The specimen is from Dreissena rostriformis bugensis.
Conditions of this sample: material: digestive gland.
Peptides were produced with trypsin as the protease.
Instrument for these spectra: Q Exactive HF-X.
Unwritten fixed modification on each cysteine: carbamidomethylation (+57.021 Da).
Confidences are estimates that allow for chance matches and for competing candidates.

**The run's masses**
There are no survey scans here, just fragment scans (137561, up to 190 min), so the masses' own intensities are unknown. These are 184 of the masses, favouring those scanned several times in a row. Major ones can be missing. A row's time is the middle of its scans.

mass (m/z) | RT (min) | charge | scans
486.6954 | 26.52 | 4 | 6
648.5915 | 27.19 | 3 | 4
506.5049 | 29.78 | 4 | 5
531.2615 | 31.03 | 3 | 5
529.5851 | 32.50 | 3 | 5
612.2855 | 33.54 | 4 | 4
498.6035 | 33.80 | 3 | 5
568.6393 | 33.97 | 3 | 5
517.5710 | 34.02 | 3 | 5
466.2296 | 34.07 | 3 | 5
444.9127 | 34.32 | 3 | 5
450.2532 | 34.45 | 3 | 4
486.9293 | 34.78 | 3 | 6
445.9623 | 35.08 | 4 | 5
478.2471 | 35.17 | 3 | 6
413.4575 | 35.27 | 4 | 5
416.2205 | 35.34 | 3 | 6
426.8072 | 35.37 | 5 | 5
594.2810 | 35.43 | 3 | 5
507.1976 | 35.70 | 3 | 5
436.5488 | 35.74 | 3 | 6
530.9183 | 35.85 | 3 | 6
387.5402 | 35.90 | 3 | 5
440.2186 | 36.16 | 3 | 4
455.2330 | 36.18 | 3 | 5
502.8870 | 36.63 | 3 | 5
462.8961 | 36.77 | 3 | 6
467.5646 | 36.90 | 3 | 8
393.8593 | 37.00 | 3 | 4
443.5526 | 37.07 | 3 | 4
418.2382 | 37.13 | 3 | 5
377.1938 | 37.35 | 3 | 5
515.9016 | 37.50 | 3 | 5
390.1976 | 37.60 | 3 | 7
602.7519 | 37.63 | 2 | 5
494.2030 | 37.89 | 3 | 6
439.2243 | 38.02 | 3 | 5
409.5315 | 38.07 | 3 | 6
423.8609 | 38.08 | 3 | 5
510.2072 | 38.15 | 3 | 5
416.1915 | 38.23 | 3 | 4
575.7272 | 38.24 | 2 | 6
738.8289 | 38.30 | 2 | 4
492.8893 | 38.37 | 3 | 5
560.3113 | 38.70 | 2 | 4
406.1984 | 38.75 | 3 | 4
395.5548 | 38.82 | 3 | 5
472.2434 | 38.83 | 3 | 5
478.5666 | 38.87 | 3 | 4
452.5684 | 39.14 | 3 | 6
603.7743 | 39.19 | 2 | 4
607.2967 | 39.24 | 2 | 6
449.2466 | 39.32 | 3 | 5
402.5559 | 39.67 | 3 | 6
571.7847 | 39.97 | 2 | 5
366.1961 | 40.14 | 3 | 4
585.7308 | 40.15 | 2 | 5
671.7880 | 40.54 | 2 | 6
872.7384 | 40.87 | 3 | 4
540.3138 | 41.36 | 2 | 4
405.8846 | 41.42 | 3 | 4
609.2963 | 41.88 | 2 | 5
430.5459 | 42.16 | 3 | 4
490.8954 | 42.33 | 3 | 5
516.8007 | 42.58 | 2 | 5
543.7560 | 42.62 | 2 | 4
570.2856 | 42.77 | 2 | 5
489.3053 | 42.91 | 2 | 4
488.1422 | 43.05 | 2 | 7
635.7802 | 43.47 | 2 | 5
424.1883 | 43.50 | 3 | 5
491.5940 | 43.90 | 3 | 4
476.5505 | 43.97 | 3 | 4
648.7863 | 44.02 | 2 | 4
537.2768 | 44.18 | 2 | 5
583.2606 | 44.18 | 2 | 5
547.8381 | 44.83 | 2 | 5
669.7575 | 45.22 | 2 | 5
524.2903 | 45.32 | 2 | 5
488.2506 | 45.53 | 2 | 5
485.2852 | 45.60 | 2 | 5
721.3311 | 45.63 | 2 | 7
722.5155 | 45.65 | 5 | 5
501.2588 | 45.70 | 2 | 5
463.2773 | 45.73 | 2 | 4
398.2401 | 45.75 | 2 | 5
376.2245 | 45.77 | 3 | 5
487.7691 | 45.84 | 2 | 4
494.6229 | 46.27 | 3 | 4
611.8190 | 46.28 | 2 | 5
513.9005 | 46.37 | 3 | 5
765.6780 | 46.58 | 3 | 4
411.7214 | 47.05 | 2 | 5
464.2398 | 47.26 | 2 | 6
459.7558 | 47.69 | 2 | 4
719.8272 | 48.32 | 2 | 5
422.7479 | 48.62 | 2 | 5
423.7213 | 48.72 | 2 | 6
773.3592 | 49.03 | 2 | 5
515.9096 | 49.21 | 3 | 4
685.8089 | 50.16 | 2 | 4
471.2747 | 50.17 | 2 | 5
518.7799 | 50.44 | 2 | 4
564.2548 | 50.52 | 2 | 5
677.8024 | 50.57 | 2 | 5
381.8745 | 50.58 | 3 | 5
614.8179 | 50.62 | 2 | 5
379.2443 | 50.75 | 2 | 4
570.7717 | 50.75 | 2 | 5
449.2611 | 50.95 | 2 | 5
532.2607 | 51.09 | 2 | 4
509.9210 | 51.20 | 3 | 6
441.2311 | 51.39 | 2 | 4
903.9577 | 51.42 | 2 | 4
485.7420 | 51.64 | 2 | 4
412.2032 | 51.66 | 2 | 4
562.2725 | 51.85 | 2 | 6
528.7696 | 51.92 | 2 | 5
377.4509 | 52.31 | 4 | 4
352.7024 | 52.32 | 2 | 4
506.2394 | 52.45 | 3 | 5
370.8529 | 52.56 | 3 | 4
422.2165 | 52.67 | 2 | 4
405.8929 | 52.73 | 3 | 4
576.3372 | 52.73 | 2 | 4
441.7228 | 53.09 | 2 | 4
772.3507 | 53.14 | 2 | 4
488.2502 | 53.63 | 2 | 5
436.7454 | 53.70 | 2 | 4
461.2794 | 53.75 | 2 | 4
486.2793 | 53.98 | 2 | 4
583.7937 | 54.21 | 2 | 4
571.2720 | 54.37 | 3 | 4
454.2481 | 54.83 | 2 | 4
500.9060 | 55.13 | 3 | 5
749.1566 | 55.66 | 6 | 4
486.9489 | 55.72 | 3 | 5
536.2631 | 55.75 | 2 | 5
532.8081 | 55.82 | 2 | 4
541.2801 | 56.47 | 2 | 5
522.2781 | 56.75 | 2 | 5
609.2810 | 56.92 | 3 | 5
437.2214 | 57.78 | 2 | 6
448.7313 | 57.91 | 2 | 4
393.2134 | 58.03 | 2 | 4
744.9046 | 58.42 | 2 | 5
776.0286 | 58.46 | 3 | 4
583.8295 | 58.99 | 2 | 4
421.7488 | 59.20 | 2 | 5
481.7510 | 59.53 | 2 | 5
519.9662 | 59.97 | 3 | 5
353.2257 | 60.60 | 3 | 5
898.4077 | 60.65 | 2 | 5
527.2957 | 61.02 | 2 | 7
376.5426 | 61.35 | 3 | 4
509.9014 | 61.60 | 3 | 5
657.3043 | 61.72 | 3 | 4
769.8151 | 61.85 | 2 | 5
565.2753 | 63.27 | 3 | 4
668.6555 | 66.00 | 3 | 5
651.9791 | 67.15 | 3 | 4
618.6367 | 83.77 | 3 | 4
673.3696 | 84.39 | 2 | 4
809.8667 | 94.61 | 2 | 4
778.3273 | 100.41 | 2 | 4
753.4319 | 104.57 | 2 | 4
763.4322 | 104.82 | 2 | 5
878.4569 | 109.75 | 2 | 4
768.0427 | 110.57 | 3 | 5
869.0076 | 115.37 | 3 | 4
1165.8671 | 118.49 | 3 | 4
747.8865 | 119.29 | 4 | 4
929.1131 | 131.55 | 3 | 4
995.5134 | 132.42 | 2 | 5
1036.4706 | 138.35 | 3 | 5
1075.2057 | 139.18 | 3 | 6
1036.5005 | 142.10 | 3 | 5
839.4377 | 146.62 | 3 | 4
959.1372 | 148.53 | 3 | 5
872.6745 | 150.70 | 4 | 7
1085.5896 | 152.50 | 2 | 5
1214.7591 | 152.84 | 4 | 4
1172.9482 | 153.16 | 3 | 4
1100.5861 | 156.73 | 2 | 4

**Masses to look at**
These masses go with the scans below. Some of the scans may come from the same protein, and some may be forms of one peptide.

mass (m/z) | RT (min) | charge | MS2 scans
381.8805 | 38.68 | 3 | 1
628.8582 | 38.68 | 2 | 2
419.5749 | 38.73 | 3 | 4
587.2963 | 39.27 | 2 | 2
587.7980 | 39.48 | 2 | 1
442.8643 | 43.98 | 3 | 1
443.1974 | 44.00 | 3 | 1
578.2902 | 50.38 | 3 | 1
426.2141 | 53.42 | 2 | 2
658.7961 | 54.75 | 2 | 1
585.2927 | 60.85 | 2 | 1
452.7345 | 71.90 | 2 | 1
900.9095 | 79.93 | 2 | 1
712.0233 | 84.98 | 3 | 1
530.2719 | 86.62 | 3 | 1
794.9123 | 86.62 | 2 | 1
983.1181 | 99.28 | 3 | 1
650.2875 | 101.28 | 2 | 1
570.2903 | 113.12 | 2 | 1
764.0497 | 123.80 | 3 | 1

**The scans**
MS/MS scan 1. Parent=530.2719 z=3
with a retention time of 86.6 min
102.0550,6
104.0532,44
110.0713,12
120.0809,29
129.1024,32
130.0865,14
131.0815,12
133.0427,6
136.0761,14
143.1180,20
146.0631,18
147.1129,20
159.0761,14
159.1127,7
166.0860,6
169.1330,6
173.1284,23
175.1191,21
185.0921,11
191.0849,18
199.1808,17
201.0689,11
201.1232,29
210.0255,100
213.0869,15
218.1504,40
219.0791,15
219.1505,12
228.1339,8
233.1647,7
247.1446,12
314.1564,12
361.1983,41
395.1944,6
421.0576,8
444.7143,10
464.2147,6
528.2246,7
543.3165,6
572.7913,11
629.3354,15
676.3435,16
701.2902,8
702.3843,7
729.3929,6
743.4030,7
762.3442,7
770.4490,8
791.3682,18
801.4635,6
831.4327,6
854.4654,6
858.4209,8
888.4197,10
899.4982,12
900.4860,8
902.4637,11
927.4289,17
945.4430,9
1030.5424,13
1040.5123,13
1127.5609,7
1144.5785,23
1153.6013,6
Marked peaks: 147.1129 y1+, 218.1504 y2+, 543.3165 y5+, 770.4490 y7+, 899.4982 y8+, 1030.5424 y9+, 1144.5785 y10+, 572.7913 y10++, 629.3354 y11++, 729.3929 y13++, 219.0791 b2+, 129.1024 y1-H2O+, 130.0865 y1-NH3+, 201.1232 y2-NH3+, 1127.5609 y10-NH3+, 201.0689 b2-H2O+, 314.1564 b3-H2O+, 191.0849 a2+, 102.0550 imm E, 104.0532 imm M
Rank 1: MSLINMEARPLDAK
Estimated confidence: 90%
Source protein: BOS complex subunit NCLN (DPMN_110669, A0A9D4QNA9, Dreissena polymorpha)

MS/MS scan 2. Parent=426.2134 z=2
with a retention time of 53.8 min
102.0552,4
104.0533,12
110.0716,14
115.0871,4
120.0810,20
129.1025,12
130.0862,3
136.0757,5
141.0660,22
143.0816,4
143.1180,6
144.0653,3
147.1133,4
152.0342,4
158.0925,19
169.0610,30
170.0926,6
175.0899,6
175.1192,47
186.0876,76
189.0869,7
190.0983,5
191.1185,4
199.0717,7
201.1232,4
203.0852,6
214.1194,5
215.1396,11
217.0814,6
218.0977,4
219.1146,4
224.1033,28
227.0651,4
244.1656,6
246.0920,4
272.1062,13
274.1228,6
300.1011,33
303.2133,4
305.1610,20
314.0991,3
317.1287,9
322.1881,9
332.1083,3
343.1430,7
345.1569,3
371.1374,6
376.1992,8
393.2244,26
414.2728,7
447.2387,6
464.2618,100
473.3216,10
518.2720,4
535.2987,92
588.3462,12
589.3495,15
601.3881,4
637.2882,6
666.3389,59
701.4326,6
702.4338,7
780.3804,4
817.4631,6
Marked peaks: 175.1192 y1+, 322.1881 y2+, 393.2244 y3+, 464.2618 y4+, 535.2987 y5+, 666.3389 y6+, 780.3804 y7+, 186.0876 b2+, 317.1287 b3+, 305.1610 y2-NH3+, 376.1992 y3-NH3+, 447.2387 y4-NH3+, 518.2720 y5-NH3+, 169.0610 b2-NH3+, 300.1011 b3-NH3+, 371.1374 b4-NH3+, 158.0925 a2+, 115.0871 AA-CO internal, 143.0816 AA internal, 175.0899 MA-CO internal, 191.1185 AF-CO internal, 203.0852 MA internal, 214.1194 AAA internal, 218.0977 NM-CO internal, 219.1146 AF internal, 246.0920 NM internal, 274.1228 MAA internal, 345.1569 MAAA internal, 104.0533 imm M, 120.0810 imm F
Rank 1: ANMAAAFR
Estimated confidence: 99%
Source protein: Uncharacterized protein (DPMN_184266, A0A9D4I679, Dreissena polymorpha)

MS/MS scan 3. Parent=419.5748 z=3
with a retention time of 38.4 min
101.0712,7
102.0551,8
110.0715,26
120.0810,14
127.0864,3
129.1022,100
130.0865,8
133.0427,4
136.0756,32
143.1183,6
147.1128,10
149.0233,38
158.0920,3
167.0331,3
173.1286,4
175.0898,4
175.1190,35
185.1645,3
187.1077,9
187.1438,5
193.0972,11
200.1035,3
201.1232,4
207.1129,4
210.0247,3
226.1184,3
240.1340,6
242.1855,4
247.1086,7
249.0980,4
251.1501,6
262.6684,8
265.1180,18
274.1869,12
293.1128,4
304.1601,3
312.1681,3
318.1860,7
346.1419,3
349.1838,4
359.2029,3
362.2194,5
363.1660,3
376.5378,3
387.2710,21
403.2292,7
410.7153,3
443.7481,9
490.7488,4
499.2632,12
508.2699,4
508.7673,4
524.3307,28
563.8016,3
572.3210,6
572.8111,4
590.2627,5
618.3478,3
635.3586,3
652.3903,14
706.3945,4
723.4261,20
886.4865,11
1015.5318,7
Marked peaks: 175.1190 y1+, 274.1869 y2+, 387.2710 y3+, 524.3307 y4+, 262.6684 y4++, 652.3903 y5+, 723.4261 y6+, 362.2194 y6++, 886.4865 y7+, 443.7481 y7++, 1015.5318 y8+, 508.2699 y8++, 572.3210 y9++, 242.1855 b2+, 158.0920 y1-NH3+, 635.3586 y5-NH3+, 318.1860 y5-NH3++, 706.3945 y6-NH3+, 499.2632 y8-H2O++, 563.8016 y9-NH3++, 200.1035 AQ internal, 251.1501 HL internal, 265.1180 EY-CO internal, 293.1128 EY internal, 363.1660 YAQ internal, 101.0712 imm Q, 102.0551 imm E, 110.0715 imm H, 136.0756 imm Y, 508.7673 y8++ iso1
Rank 1: LKEYAQHLVR
Estimated confidence: 99%
Source protein: Uncharacterized protein (DPMN_184266, A0A9D4I679, Dreissena polymorpha)

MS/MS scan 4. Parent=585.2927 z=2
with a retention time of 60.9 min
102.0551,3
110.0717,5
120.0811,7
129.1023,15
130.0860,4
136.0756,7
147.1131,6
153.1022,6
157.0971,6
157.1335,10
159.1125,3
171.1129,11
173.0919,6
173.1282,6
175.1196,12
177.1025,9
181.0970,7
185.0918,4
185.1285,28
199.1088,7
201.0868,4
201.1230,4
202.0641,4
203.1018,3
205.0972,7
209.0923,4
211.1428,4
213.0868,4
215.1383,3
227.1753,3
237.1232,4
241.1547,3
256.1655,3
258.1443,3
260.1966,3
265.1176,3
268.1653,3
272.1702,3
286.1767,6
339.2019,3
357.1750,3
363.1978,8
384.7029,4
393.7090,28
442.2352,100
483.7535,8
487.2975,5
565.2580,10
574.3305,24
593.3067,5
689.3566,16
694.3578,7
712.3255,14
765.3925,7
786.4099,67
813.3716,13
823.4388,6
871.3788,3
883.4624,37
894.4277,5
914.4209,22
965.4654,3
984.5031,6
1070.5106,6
Marked peaks: 175.1196 y1+, 363.1978 y3+, 565.2580 y5+, 712.3255 y6+, 813.3716 y7+, 914.4209 y8+, 1070.5106 y10+, 157.0971 b2+, 256.1655 b3+, 339.2019 b4-H2O+, 129.1023 a2+, 120.0811 imm F
Rank 1: VGVTTFSDTSR
Estimated confidence: 99%
Source protein: Uncharacterized protein (DPMN_184266, A0A9D4I679, Dreissena polymorpha)

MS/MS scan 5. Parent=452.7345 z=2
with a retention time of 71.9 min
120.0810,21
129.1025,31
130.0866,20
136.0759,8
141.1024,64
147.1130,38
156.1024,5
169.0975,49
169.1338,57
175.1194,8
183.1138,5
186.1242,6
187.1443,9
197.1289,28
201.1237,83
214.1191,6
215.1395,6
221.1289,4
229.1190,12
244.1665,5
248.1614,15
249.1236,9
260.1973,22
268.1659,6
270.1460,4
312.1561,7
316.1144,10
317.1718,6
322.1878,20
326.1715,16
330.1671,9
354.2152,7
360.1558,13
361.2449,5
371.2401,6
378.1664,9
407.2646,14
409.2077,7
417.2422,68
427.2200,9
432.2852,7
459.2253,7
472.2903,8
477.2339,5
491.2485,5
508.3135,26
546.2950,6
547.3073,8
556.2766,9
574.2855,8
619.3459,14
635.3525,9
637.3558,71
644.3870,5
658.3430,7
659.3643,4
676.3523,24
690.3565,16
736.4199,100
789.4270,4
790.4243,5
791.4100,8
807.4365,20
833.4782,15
Marked peaks: 147.1130 y1+, 248.1614 y2+, 361.2449 y3+, 432.2852 y4+, 547.3073 y5+, 676.3523 y6+, 789.4270 y7+, 229.1190 b2+, 129.1025 y1-H2O+, 130.0866 y1-NH3+, 658.3430 y6-H2O+, 201.1237 a2+, 330.1671 a3+, 316.1144 EDA internal
Rank 1: DIEDALTK
Estimated confidence: 99%
Source protein: Uncharacterized protein (DPMN_184266, A0A9D4I679, Dreissena polymorpha)

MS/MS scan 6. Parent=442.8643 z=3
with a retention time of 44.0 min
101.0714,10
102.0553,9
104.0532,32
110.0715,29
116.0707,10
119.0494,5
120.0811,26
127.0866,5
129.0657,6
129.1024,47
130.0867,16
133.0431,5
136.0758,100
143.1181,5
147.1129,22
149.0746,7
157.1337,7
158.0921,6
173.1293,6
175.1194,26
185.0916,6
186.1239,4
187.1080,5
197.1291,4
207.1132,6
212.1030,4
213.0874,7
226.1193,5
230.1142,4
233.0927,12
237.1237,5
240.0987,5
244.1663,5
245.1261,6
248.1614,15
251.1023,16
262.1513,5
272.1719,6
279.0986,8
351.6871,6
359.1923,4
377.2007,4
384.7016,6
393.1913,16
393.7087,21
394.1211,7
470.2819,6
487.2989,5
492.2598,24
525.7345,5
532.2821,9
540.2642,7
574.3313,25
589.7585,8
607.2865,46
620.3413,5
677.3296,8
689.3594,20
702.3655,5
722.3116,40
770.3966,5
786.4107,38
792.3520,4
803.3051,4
Marked peaks: 147.1129 y1+, 248.1614 y2+, 377.2007 y3+, 540.2642 y4+, 677.3296 y5+, 792.3520 y6+, 129.1024 y1-H2O+, 130.0867 y1-NH3+, 116.0707 y2-NH3++, 359.1923 y3-H2O+, 525.7345 y8-NH3++, 589.7585 y9-NH3++, 101.0714 imm Q, 102.0553 imm E, 104.0532 imm M, 110.0715 imm H, 120.0811 imm F, 136.0758 imm Y
Rank 1: MQQFDHYETK
Estimated confidence: 99%
Source protein: BOS complex subunit NCLN (DPMN_110669, A0A9D4QNA9, Dreissena polymorpha)
Apparently also in the isolation window: YDDVMSR (2+, m/z 443.19): 175.1194 y1+, 262.1513 y2+, 279.0986 b2+, 393.1913 y3+, 492.2598 y4+, 607.2865 y5+, 722.3116 y6+

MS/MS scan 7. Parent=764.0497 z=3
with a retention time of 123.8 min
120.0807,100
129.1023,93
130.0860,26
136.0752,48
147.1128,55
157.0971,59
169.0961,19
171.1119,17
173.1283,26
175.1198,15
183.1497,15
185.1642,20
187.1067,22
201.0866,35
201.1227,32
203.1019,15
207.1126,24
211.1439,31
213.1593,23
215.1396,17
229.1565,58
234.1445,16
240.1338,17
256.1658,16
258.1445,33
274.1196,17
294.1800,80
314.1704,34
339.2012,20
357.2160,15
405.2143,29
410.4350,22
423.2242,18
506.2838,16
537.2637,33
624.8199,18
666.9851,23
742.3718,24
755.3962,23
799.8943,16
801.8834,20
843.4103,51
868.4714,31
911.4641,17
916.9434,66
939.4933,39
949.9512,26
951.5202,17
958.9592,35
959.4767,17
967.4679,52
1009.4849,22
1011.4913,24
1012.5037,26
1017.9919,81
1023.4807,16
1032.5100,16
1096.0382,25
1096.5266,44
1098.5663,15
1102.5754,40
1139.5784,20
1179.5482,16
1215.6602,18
Marked peaks: 147.1128 y1+, 294.1800 y2+, 423.2242 y3+, 537.2637 y4+, 911.4641 y7+, 1139.5784 y9+, 799.8943 y13++, 843.4103 y14++, 916.9434 y15++, 967.4679 y16++, 1017.9919 y17++, 1096.0382 y19++, 157.0971 b2+, 256.1658 b3+, 357.2160 b4+, 130.0860 y1-NH3+, 405.2143 y3-H2O+, 958.9592 y16-NH3++, 1009.4849 y17-NH3++, 339.2012 b4-H2O+, 129.1023 a2+, 173.1283 VT-CO internal, 201.1227 VT internal, 203.1019 TT internal, 240.1338 GVT-H2O internal, 258.1445 GVT internal, 120.0807 imm F
Rank 1: VGVTTFSDTSRLDFNLNEFK
Estimated confidence: 99%
Source protein: Uncharacterized protein (DPMN_184266, A0A9D4I679, Dreissena polymorpha)

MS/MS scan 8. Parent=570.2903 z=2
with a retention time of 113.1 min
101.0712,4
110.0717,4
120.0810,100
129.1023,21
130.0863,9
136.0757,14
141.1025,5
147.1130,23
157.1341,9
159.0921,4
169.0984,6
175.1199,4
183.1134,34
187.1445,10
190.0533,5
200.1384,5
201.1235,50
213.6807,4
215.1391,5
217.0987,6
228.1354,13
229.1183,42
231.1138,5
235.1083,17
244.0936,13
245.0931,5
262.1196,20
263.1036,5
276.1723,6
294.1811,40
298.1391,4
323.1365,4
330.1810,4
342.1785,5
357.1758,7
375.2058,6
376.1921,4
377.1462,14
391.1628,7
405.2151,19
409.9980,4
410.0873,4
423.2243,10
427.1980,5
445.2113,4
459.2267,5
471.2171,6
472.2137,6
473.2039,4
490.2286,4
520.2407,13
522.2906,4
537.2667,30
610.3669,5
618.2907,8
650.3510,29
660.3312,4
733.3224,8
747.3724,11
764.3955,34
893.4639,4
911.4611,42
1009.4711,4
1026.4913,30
Against scan 7, the neutral mass is about 1150.56 Da lighter. Shared peaks include scan 7's y1+, y2+, y3+, y4+ and y7+.
Marked peaks: 147.1130 y1+, 294.1811 y2+, 423.2243 y3+, 537.2667 y4+, 650.3510 y5+, 764.3955 y6+, 911.4611 y7+, 1026.4913 y8+, 229.1183 b2+, 490.2286 b4+, 129.1023 y1-H2O+, 130.0863 y1-NH3+, 276.1723 y2-H2O+, 405.2151 y3-H2O+, 520.2407 y4-NH3+, 747.3724 y6-NH3+, 1009.4711 y8-NH3+, 473.2039 b4-NH3+, 201.1235 a2+, 200.1384 NL-CO internal, 228.1354 NL internal, 235.1083 DF-CO internal, 244.0936 NE internal, 262.1196 FN internal, 263.1036 DF internal, 342.1785 NLN internal, 357.1758 LNE internal, 375.2058 FNL internal, 377.1462 DFN internal, 391.1628 NEF internal, 471.2171 NLNE internal, 120.0810 imm F
Rank 1: LDFNLNEFK
Estimated confidence: 99%
Source protein: Uncharacterized protein (DPMN_184266, A0A9D4I679, Dreissena polymorpha)

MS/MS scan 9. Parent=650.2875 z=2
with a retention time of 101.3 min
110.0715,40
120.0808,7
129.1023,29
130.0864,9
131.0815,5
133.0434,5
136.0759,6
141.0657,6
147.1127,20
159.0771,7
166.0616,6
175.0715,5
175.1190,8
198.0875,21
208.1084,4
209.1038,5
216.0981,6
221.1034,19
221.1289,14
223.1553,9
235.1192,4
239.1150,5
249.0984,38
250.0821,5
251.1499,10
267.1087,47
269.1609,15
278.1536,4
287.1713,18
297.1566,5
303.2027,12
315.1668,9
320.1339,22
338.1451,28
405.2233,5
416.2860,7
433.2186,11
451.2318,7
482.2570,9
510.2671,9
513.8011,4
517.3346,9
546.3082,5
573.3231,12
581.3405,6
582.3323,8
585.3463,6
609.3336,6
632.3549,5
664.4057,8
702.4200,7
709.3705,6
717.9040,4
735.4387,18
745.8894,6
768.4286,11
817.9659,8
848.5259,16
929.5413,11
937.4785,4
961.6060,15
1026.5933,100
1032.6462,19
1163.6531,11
Marked peaks: 147.1127 y1+, 278.1536 y2+, 709.3705 y6+, 937.4785 y8+, 129.1023 y1-H2O+, 130.0864 y1-NH3+, 175.0715 a2+, 120.0808 imm F, 133.0434 imm C(cam)
Rank 1: DSCDINIGFMK
Estimated confidence: 85%
Next best: anything else [15%]
Source protein: Uncharacterized protein (DPMN_184266, A0A9D4I679, Dreissena polymorpha)
Apparently also in the isolation window: EHALLAFTLGVK (2+, m/z 649.88): 267.1087 b2+, 303.2027 y3+, 338.1451 b3+, 416.2860 y4+, 451.2318 b4+, 517.3346 y5+, 664.4057 y6+, 735.4387 y7+, 848.5259 y8+, 961.6060 y9+, 1032.6462 y10+

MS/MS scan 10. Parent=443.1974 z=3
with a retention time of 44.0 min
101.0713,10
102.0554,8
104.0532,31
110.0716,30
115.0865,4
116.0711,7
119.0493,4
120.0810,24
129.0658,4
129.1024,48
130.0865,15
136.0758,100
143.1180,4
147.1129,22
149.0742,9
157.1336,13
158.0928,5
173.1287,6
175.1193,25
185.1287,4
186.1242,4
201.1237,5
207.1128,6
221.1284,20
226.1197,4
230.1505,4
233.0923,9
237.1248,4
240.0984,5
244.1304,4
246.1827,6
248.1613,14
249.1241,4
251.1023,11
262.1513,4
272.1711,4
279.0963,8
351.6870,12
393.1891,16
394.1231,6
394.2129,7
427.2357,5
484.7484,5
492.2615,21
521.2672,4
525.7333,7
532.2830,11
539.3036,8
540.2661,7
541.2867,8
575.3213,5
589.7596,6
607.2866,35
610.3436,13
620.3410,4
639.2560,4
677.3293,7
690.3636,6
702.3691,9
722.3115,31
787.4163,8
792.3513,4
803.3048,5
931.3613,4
Marked peaks: 147.1129 y1+, 248.1613 y2+, 540.2661 y4+, 677.3293 y5+, 792.3513 y6+, 129.1024 y1-H2O+, 130.0865 y1-NH3+, 230.1505 y2-H2O+, 116.0711 y2-NH3++, 525.7333 y8-NH3++, 589.7596 y9-NH3++, 101.0713 imm Q, 102.0554 imm E, 104.0532 imm M, 110.0716 imm H, 120.0810 imm F, 136.0758 imm Y
Rank 1: MQQFDHYETK with an M+1 precursor
Estimated confidence: 98%
Source protein: BOS complex subunit NCLN (DPMN_110669, A0A9D4QNA9, Dreissena polymorpha)

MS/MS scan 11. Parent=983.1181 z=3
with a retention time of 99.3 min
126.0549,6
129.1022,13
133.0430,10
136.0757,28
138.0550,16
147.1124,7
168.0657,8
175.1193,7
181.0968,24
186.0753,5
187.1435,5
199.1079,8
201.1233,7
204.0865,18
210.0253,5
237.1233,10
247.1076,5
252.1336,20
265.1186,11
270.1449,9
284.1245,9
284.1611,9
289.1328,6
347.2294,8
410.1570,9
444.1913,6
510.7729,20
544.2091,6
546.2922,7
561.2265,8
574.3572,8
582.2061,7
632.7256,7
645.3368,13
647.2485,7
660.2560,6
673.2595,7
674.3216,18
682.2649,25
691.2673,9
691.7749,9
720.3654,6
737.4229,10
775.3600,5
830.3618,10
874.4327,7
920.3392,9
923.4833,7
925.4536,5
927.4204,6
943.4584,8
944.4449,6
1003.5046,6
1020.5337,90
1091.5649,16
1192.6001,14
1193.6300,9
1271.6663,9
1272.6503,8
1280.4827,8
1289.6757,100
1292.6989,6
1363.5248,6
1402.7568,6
Marked peaks: nothing assigned
Rank 1: unknown
Seems to contain ions of: CKDNEDGTCTVTYLPTAPGEYNITVK (3+, m/z 982.79): 147.1124 y1+, 289.1328 b2+, 347.2294 y3+, 574.3572 y5+, 647.2485 b5+, 737.4229 y6+, 920.3392 b8+, 923.4833 y8+, 1020.5337 y9+, 1280.4827 b11+, 1289.6757 y12+, 1402.7568 y13+

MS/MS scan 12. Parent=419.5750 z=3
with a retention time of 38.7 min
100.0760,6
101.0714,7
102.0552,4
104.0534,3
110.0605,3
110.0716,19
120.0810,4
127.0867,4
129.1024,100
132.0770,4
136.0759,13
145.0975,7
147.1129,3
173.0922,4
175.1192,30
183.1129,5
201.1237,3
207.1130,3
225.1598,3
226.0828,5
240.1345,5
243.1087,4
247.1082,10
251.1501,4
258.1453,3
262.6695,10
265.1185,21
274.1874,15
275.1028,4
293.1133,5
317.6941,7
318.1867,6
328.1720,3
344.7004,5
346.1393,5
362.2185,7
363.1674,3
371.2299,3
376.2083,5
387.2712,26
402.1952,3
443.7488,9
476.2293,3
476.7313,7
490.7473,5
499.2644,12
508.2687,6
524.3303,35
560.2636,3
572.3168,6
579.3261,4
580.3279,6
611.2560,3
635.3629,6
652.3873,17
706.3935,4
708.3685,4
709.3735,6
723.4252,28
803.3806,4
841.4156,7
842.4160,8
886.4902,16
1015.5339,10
Same precursor as scan 3 and at about the same time. The peaks in common include scan 3's y5+, y6+, y6++, y7+, y7++, y8+, y8++ and y9++.
Marked peaks: 175.1192 y1+, 274.1874 y2+, 387.2712 y3+, 524.3303 y4+, 262.6695 y4++, 652.3873 y5+, 723.4252 y6+, 362.2185 y6++, 886.4902 y7+, 443.7488 y7++, 1015.5339 y8+, 508.2687 y8++, 572.3168 y9++, 371.2299 b3+, 635.3629 y5-NH3+, 318.1867 y5-NH3++, 706.3935 y6-NH3+, 499.2644 y8-H2O++, 225.1598 b2-NH3+, 240.1345 KE-H2O internal, 251.1501 HL internal, 258.1453 KE internal, 265.1185 EY-CO internal, 275.1028 EY-H2O internal, 293.1133 EY internal, 363.1674 YAQ internal, 101.0714 imm Q, 102.0552 imm E, 110.0716 imm H, 136.0759 imm Y
Rank 1: LKEYAQHLVR
Estimated confidence: 99%
Source protein: Uncharacterized protein (DPMN_184266, A0A9D4I679, Dreissena polymorpha)

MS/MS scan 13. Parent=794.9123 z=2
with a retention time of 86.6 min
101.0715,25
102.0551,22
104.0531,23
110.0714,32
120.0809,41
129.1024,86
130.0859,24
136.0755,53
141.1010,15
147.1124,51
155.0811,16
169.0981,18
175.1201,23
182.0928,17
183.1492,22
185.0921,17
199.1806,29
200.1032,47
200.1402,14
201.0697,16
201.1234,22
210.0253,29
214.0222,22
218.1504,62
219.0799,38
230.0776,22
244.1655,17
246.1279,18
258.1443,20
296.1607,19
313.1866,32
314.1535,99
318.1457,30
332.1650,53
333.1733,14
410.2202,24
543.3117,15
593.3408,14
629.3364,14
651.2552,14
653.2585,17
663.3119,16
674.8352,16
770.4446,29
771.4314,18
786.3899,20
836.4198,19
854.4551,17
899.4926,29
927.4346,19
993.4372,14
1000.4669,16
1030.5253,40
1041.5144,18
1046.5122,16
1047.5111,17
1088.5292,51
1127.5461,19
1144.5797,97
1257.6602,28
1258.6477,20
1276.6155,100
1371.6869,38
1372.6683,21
Same neutral mass as scan 1, at another charge and at about the same time. Recurring here: scan 1's y1+, y2+, y5+, y7+, y8+, y9+, y10+ and y11++.
Marked peaks: 147.1124 y1+, 218.1504 y2+, 333.1733 y3+, 543.3117 y5+, 770.4446 y7+, 899.4926 y8+, 1030.5253 y9+, 1144.5797 y10+, 1257.6602 y11+, 629.3364 y11++, 219.0799 b2+, 332.1650 b3+, 1046.5122 b9+, 1371.6869 b12+, 129.1024 y1-H2O+, 130.0859 y1-NH3+, 200.1402 y2-H2O+, 201.1234 y2-NH3+, 1127.5461 y10-NH3+, 201.0697 b2-H2O+, 314.1535 b3-H2O+, 786.3899 p-NH3++, 102.0551 imm E, 104.0531 imm M, 1047.5111 b9+ iso1
Rank 1: MSLINMEARPLDAK
Estimated confidence: 99%
Source protein: BOS complex subunit NCLN (DPMN_110669, A0A9D4QNA9, Dreissena polymorpha)

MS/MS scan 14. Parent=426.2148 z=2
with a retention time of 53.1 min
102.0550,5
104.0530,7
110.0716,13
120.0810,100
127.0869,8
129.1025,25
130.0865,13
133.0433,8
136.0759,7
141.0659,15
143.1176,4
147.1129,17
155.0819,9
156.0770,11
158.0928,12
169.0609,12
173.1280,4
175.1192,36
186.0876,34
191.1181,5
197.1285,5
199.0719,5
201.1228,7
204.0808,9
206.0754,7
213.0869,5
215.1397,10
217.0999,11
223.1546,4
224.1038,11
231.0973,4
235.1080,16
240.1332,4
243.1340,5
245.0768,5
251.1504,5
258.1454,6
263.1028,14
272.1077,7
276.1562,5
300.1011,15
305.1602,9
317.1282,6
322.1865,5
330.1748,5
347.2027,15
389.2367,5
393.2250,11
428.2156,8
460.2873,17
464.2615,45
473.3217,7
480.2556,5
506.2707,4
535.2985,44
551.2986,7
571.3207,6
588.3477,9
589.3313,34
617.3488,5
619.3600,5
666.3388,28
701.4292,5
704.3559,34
The same precursor as scan 2. The peaks in common include scan 2's b2+, b3+, y1+, y2+, y3+, y4+, y5+ and y6+.
Marked peaks: 175.1192 y1+, 322.1865 y2+, 393.2250 y3+, 464.2615 y4+, 535.2985 y5+, 666.3388 y6+, 186.0876 b2+, 317.1282 b3+, 305.1602 y2-NH3+, 169.0609 b2-NH3+, 300.1011 b3-NH3+, 158.0928 a2+, 104.0530 imm M, 120.0810 imm F
Rank 1: ANMAAAFR
Estimated confidence: 99%
Source protein: Uncharacterized protein (DPMN_184266, A0A9D4I679, Dreissena polymorpha)

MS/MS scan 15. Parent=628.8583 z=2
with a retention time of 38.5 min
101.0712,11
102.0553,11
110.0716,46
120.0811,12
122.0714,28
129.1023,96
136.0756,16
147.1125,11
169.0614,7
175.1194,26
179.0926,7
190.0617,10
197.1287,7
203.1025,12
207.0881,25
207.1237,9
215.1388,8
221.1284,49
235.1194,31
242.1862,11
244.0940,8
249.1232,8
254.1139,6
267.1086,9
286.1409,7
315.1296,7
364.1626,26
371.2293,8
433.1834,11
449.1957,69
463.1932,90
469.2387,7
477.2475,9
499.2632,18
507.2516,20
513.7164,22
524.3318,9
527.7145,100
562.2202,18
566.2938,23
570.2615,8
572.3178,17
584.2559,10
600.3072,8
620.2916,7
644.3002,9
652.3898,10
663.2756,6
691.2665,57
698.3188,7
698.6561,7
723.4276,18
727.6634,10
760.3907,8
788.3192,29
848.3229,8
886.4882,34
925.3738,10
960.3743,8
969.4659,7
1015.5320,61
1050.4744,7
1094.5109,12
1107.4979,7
Same neutral mass as scan 3, at another charge and at about the same time. Recurring here: that scan's b2+, y1+, y4+, y5+, y6+, y7+, y8+ and y9++.
Marked peaks: 175.1194 y1+, 524.3318 y4+, 652.3898 y5+, 723.4276 y6+, 886.4882 y7+, 1015.5320 y8+, 572.3178 y9++, 242.1862 b2+, 371.2293 b3+, 499.2632 y8-H2O++, 101.0712 imm Q, 102.0553 imm E, 110.0716 imm H, 136.0756 imm Y
Rank 1: LKEYAQHLVR
Estimated confidence: 99%
Source protein: Uncharacterized protein (DPMN_184266, A0A9D4I679, Dreissena polymorpha)

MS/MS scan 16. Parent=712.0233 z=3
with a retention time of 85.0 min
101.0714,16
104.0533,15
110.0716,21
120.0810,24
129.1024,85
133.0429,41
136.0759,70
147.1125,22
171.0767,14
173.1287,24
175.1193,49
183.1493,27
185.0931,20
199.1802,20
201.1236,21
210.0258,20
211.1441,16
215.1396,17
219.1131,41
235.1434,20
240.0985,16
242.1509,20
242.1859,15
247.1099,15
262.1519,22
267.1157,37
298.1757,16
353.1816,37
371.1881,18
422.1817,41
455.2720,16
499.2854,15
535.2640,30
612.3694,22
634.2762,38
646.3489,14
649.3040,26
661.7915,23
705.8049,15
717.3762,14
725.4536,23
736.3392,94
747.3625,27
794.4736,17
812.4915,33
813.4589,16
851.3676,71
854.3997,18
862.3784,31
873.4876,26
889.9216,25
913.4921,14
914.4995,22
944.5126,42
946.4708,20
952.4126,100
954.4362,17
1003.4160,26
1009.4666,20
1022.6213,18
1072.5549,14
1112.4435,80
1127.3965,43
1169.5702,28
Marked peaks: 175.1193 y1+, 262.1519 y2+, 422.1817 y3+, 535.2640 y4+, 649.3040 y5+, 736.3392 y6+, 851.3676 y7+, 952.4126 y8+, 1112.4435 y9+, 661.7915 y11++, 242.1859 b2+, 499.2854 b4+, 612.3694 b5+, 725.4536 b6+, 812.4915 b7+, 455.2720 b8++, 1022.6213 b9+, 298.1757 b5-NH3++, 794.4736 b7-H2O+, 101.0714 imm Q, 133.0429 imm C(cam)
Rank 1: VK(me)EQLISPLCTDSNLCSR
Estimated confidence: 50%
Next best: VKE(me)QLISPLCTDSNLCSR [35%]; anything else [15%]
Source protein: Uncharacterized protein (DPMN_184266, A0A9D4I679, Dreissena polymorpha)

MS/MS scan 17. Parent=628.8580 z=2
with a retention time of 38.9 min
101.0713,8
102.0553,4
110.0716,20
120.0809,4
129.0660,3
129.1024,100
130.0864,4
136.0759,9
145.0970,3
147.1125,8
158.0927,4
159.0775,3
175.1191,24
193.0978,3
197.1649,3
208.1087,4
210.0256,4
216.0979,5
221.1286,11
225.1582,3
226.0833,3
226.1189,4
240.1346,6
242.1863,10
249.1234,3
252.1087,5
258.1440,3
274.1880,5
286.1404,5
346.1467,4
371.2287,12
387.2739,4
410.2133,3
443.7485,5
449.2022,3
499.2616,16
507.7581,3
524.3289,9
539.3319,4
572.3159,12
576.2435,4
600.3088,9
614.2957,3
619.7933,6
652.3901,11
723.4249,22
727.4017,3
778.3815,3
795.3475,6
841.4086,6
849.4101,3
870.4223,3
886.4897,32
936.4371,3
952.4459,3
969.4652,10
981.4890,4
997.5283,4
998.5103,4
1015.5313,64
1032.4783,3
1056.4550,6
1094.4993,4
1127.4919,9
Same precursor as scan 15 and at about the same time. Recurring here: scan 15's b3+, y1+, y4+, y5+, y6+, y7+, y8+ and y9++.
Marked peaks: 175.1191 y1+, 274.1880 y2+, 387.2739 y3+, 524.3289 y4+, 652.3901 y5+, 723.4249 y6+, 886.4897 y7+, 443.7485 y7++, 1015.5313 y8+, 572.3159 y9++, 242.1863 b2+, 371.2287 b3+, 158.0927 y1-NH3+, 997.5283 y8-H2O+, 998.5103 y8-NH3+, 499.2616 y8-H2O++, 225.1582 b2-NH3+, 240.1346 KE-H2O internal, 258.1440 KE internal, 101.0713 imm Q, 102.0553 imm E, 110.0716 imm H, 136.0759 imm Y
Rank 1: LKEYAQHLVR
Estimated confidence: 99%
Source protein: Uncharacterized protein (DPMN_184266, A0A9D4I679, Dreissena polymorpha)

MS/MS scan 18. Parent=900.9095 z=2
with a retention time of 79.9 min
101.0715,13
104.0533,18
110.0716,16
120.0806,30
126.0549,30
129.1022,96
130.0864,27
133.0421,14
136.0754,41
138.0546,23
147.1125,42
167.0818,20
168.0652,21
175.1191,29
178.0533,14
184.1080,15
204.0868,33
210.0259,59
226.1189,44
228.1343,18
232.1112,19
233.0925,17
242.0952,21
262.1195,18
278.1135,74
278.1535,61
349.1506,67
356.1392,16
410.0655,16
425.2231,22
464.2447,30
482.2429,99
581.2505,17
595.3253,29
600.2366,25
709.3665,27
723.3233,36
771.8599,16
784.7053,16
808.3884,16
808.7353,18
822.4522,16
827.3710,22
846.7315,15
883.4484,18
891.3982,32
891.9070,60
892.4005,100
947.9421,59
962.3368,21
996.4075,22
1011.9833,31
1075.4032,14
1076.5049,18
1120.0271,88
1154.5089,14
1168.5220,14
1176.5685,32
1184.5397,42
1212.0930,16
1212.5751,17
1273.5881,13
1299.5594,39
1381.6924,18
Compared with scan 9, the neutral mass is about 501.24 Da heavier. Shared peaks include scan 9's y1+, y2+ and y6+.
Marked peaks: 147.1125 y1+, 278.1535 y2+, 425.2231 y3+, 482.2429 y4+, 595.3253 y5+, 709.3665 y6+, 822.4522 y7+, 1184.5397 y10+, 1299.5594 y11+, 129.1022 y1-H2O+, 130.0864 y1-NH3+, 242.0952 b2-H2O+, 356.1392 b3-H2O+, 600.2366 b5-NH3+, 962.3368 b8-NH3+, 1075.4032 b9-NH3+, 101.0715 a1+, 232.1112 a2+, 891.9070 p-H2O++, 892.4005 p-NH3++, 104.0533 imm M, 120.0806 imm F, 133.0421 imm C(cam)
Rank 1: QMNKDSCDINIGFMK
Estimated confidence: 99%
Source protein: Uncharacterized protein (DPMN_184266, A0A9D4I679, Dreissena polymorpha)

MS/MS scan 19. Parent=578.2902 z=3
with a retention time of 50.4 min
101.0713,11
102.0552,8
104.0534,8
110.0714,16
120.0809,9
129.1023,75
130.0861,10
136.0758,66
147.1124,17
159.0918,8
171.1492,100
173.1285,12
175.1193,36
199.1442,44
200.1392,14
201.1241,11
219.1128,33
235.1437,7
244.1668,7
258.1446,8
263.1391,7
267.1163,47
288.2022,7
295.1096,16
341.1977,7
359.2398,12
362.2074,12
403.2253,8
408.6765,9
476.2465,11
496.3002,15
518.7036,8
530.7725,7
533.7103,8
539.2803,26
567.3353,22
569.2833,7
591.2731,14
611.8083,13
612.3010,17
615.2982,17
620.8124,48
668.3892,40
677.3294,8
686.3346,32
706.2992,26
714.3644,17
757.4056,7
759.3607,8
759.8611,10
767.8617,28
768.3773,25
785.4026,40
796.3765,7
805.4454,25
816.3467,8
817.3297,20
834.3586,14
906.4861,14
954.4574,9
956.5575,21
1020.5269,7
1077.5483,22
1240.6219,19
Marked peaks: 175.1193 y1+, 288.2022 y2+, 359.2398 y3+, 496.3002 y4+, 567.3353 y5+, 668.3892 y6+, 805.4454 y7+, 403.2253 y7++, 906.4861 y8+, 1020.5269 y9+, 1077.5483 y10+, 539.2803 y10++, 1240.6219 y11+, 620.8124 y11++, 686.3346 y12++, 767.8617 y13++, 199.1442 b2+, 362.2074 b3+, 530.7725 y10-NH3++, 611.8083 y11-H2O++, 612.3010 y11-NH3++, 677.3294 y12-H2O++, 759.3607 y13-NH3++, 171.1492 a2+, 235.1437 VY-CO internal, 263.1391 VY internal, 267.1163 YM-CO internal, 295.1096 YM internal, 104.0534 imm M, 110.0714 imm H, 136.0758 imm Y, 759.8611 y13-NH3++ iso1
Rank 1: VVYMYGNTHTAHALR
Estimated confidence: 99%
Source protein: Uncharacterized protein (DPMN_184266, A0A9D4I679, Dreissena polymorpha)
Apparently also in the isolation window: KLEEDVAIQDDSNQK (3+, m/z 577.95): 147.1124 y1+, 476.2465 y4+, 591.2731 y5+, 615.2982 b5+, 706.2992 y6+, 714.3644 b6+, 785.4026 b7+, 834.3586 y7+

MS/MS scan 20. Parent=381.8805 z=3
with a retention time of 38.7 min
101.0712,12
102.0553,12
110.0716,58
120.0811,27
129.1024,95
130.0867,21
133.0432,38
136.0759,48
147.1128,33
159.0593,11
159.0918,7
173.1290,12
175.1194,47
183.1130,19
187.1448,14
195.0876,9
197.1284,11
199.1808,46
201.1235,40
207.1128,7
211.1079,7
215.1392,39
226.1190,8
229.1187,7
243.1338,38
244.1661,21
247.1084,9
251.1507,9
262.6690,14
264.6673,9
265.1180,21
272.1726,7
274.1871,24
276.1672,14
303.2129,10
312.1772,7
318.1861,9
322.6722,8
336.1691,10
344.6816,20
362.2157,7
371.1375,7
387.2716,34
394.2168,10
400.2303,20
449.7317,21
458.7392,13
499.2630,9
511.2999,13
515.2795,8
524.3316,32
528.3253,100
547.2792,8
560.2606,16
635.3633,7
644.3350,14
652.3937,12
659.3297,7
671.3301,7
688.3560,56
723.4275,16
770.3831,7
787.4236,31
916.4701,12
Compared with scan 17, this peptide measures about 113.08 Da lighter. Shared peaks include scan 17's y1+, y2+, y3+, y4+, y5+ and y6+.
Marked peaks: 175.1194 y1+, 274.1871 y2+, 387.2716 y3+, 524.3316 y4+, 262.6690 y4++, 652.3937 y5+, 723.4275 y6+, 362.2157 y6++, 211.1079 b3++, 635.3633 y5-NH3+, 318.1861 y5-NH3++, 499.2630 y8-H2O++, 101.0712 imm Q, 102.0553 imm E, 110.0716 imm H, 136.0759 imm Y
Rank 1: KEYAQHLVR
Estimated confidence: 99%
Source protein: Uncharacterized protein (DPMN_184266, A0A9D4I679, Dreissena polymorpha)

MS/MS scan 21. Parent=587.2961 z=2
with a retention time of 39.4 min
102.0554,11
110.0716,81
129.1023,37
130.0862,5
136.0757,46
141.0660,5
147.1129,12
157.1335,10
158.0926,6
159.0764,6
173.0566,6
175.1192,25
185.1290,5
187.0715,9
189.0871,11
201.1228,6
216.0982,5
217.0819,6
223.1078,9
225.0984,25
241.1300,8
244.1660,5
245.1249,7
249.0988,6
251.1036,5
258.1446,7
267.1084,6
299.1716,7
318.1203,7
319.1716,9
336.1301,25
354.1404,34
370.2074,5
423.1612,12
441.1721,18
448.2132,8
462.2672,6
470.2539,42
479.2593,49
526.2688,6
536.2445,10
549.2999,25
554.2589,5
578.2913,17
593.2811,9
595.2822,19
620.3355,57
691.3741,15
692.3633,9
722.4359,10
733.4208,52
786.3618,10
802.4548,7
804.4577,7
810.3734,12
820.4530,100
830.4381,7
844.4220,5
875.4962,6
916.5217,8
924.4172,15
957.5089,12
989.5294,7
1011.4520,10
Marked peaks: 175.1192 y1+, 462.2672 y4+, 549.2999 y5+, 620.3355 y6+, 733.4208 y7+, 820.4530 y8+, 957.5089 y9+, 479.2593 y9++, 217.0819 b2+, 354.1404 b3+, 441.1721 b4+, 554.2589 b5+, 158.0926 y1-NH3+, 245.1249 y2-NH3+, 470.2539 y9-H2O++, 336.1301 b3-H2O+, 423.1612 b4-H2O+, 536.2445 b5-H2O+, 189.0871 a2+, 578.2913 p-H2O++, 141.0660 AS-H2O internal, 157.1335 LA-CO internal, 159.0764 AS internal, 185.1290 LA internal, 201.1228 SL internal, 225.0984 HS internal, 249.0988 EH-H2O internal, 267.1084 EH internal, 102.0554 imm E, 110.0716 imm H
Rank 1: SEHSLASSLSR
Estimated confidence: 99%
Source protein: Cathepsin L (DPMN_164722, A0A9D4EZ21, Dreissena polymorpha)

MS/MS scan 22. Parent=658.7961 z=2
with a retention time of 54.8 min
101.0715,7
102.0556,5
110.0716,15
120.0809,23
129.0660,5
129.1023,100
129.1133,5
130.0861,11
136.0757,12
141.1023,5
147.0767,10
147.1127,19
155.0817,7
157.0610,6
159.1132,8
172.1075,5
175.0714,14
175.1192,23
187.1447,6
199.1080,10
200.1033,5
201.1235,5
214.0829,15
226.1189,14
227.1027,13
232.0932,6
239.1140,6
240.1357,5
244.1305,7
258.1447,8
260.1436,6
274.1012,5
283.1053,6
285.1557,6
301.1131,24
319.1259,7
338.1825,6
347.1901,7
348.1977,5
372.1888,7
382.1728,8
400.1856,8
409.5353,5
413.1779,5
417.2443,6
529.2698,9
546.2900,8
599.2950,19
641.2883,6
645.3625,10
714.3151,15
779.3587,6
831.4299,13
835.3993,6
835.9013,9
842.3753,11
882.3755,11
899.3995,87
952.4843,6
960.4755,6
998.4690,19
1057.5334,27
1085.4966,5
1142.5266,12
Marked peaks: 175.1192 y1+, 338.1825 y2+, 599.2950 y4+, 714.3151 y5+, 842.3753 y6+, 899.3995 y7+, 998.4690 y8+, 1085.4966 y9+, 1142.5266 y10+, 175.0714 b2+, 232.0932 b3+, 319.1259 b4+, 413.1779 y6-NH3++, 882.3755 y7-NH3+, 157.0610 b2-H2O+, 214.0829 b3-H2O+, 301.1131 b4-H2O+, 400.1856 b5-H2O+, 147.0767 a2+, 226.1189 GSV-H2O internal, 244.1305 GSV internal, 285.1557 VGQ internal, 372.1888 SVGQ internal, 101.0715 imm Q, 120.0809 imm F, 129.1133 imm R, 136.0757 imm Y
Rank 1: SSGSVGQDNFYR
Estimated confidence: 99%
Source protein: Uncharacterized protein (DPMN_184266, A0A9D4I679, Dreissena polymorpha)

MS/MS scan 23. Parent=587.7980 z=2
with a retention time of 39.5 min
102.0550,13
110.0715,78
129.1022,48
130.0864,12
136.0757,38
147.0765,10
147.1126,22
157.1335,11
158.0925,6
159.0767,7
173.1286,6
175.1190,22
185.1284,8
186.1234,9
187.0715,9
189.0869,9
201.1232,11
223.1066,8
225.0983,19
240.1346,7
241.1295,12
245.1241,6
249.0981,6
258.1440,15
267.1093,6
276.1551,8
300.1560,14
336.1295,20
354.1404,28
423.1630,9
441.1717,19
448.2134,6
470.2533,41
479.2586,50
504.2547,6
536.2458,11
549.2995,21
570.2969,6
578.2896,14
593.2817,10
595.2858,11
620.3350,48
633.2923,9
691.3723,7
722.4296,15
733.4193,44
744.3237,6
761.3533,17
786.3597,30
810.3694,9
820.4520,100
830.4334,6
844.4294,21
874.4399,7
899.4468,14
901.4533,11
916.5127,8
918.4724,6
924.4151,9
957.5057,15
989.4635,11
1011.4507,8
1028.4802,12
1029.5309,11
Marked peaks: 175.1190 y1+, 549.2995 y5+, 620.3350 y6+, 733.4193 y7+, 820.4520 y8+, 957.5057 y9+, 479.2586 y9++, 354.1404 b3+, 441.1717 b4+, 158.0925 y1-NH3+, 245.1241 y2-NH3+, 470.2533 y9-H2O++, 336.1295 b3-H2O+, 423.1630 b4-H2O+, 536.2458 b5-H2O+, 189.0869 a2+, 578.2896 p-H2O++, 157.1335 LA-CO internal, 159.0767 AS internal, 173.1286 SL-CO internal, 185.1284 LA internal, 201.1232 SL internal, 225.0983 HS internal, 249.0981 EH-H2O internal, 267.1093 EH internal, 102.0550 imm E, 110.0715 imm H
Rank 1: SEHSLASSLSR with an M+1 precursor
Estimated confidence: 99%
Source protein: Cathepsin L (DPMN_164722, A0A9D4EZ21, Dreissena polymorpha)

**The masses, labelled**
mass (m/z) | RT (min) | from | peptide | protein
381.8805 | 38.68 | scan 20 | KEYAQHLVR | Uncharacterized protein (A0A9D4I679)
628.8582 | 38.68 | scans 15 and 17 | LKEYAQHLVR | Uncharacterized protein (A0A9D4I679)
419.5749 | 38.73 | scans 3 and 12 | LKEYAQHLVR | Uncharacterized protein (A0A9D4I679)
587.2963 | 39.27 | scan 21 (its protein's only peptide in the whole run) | SEHSLASSLSR | Cathepsin L (A0A9D4EZ21) (rests on one peptide)
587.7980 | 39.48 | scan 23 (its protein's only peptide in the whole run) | SEHSLASSLSR with an M+1 precursor | Cathepsin L (A0A9D4EZ21) (rests on one peptide)
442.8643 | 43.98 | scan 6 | MQQFDHYETK | BOS complex subunit NCLN (A0A9D4QNA9)
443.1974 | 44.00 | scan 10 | MQQFDHYETK with an M+1 precursor | BOS complex subunit NCLN (A0A9D4QNA9)
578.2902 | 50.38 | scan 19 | VVYMYGNTHTAHALR | Uncharacterized protein (A0A9D4I679)
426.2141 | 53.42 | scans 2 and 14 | ANMAAAFR | Uncharacterized protein (A0A9D4I679)
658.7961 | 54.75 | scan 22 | SSGSVGQDNFYR | Uncharacterized protein (A0A9D4I679)
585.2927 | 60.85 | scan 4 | VGVTTFSDTSR | Uncharacterized protein (A0A9D4I679)
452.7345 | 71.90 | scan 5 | DIEDALTK | Uncharacterized protein (A0A9D4I679)
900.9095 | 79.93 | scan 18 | QMNKDSCDINIGFMK | Uncharacterized protein (A0A9D4I679)
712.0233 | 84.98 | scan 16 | VK(me)EQLISPLCTDSNLCSR (site uncertain) | Uncharacterized protein (A0A9D4I679)
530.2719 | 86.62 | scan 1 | MSLINMEARPLDAK | BOS complex subunit NCLN (A0A9D4QNA9)
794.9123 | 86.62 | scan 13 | MSLINMEARPLDAK | BOS complex subunit NCLN (A0A9D4QNA9)
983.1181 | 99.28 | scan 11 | not assigned | -
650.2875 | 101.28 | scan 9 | DSCDINIGFMK | Uncharacterized protein (A0A9D4I679)
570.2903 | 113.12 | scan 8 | LDFNLNEFK | Uncharacterized protein (A0A9D4I679)
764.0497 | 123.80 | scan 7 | VGVTTFSDTSRLDFNLNEFK | Uncharacterized protein (A0A9D4I679)

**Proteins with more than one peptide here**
- Scans 1, 6, 10 and 13: 2 peptides of BOS complex subunit NCLN (DPMN_110669, A0A9D4QNA9, Dreissena polymorpha). These scans cover residues 1-10 and 15-28 of its 515 residues.
- Scans 2, 3, 4, 5, 7, 8, 9, 12, 14, 15, 16, 17, 18, 19, 20 and 22: 12 peptides of Uncharacterized protein (DPMN_184266, A0A9D4I679, Dreissena polymorpha). These scans cover residues 3185-3196, 3217-3236, 3240-3262, 3350-3367, 3423-3447 and 3481-3488 of its 3539 residues.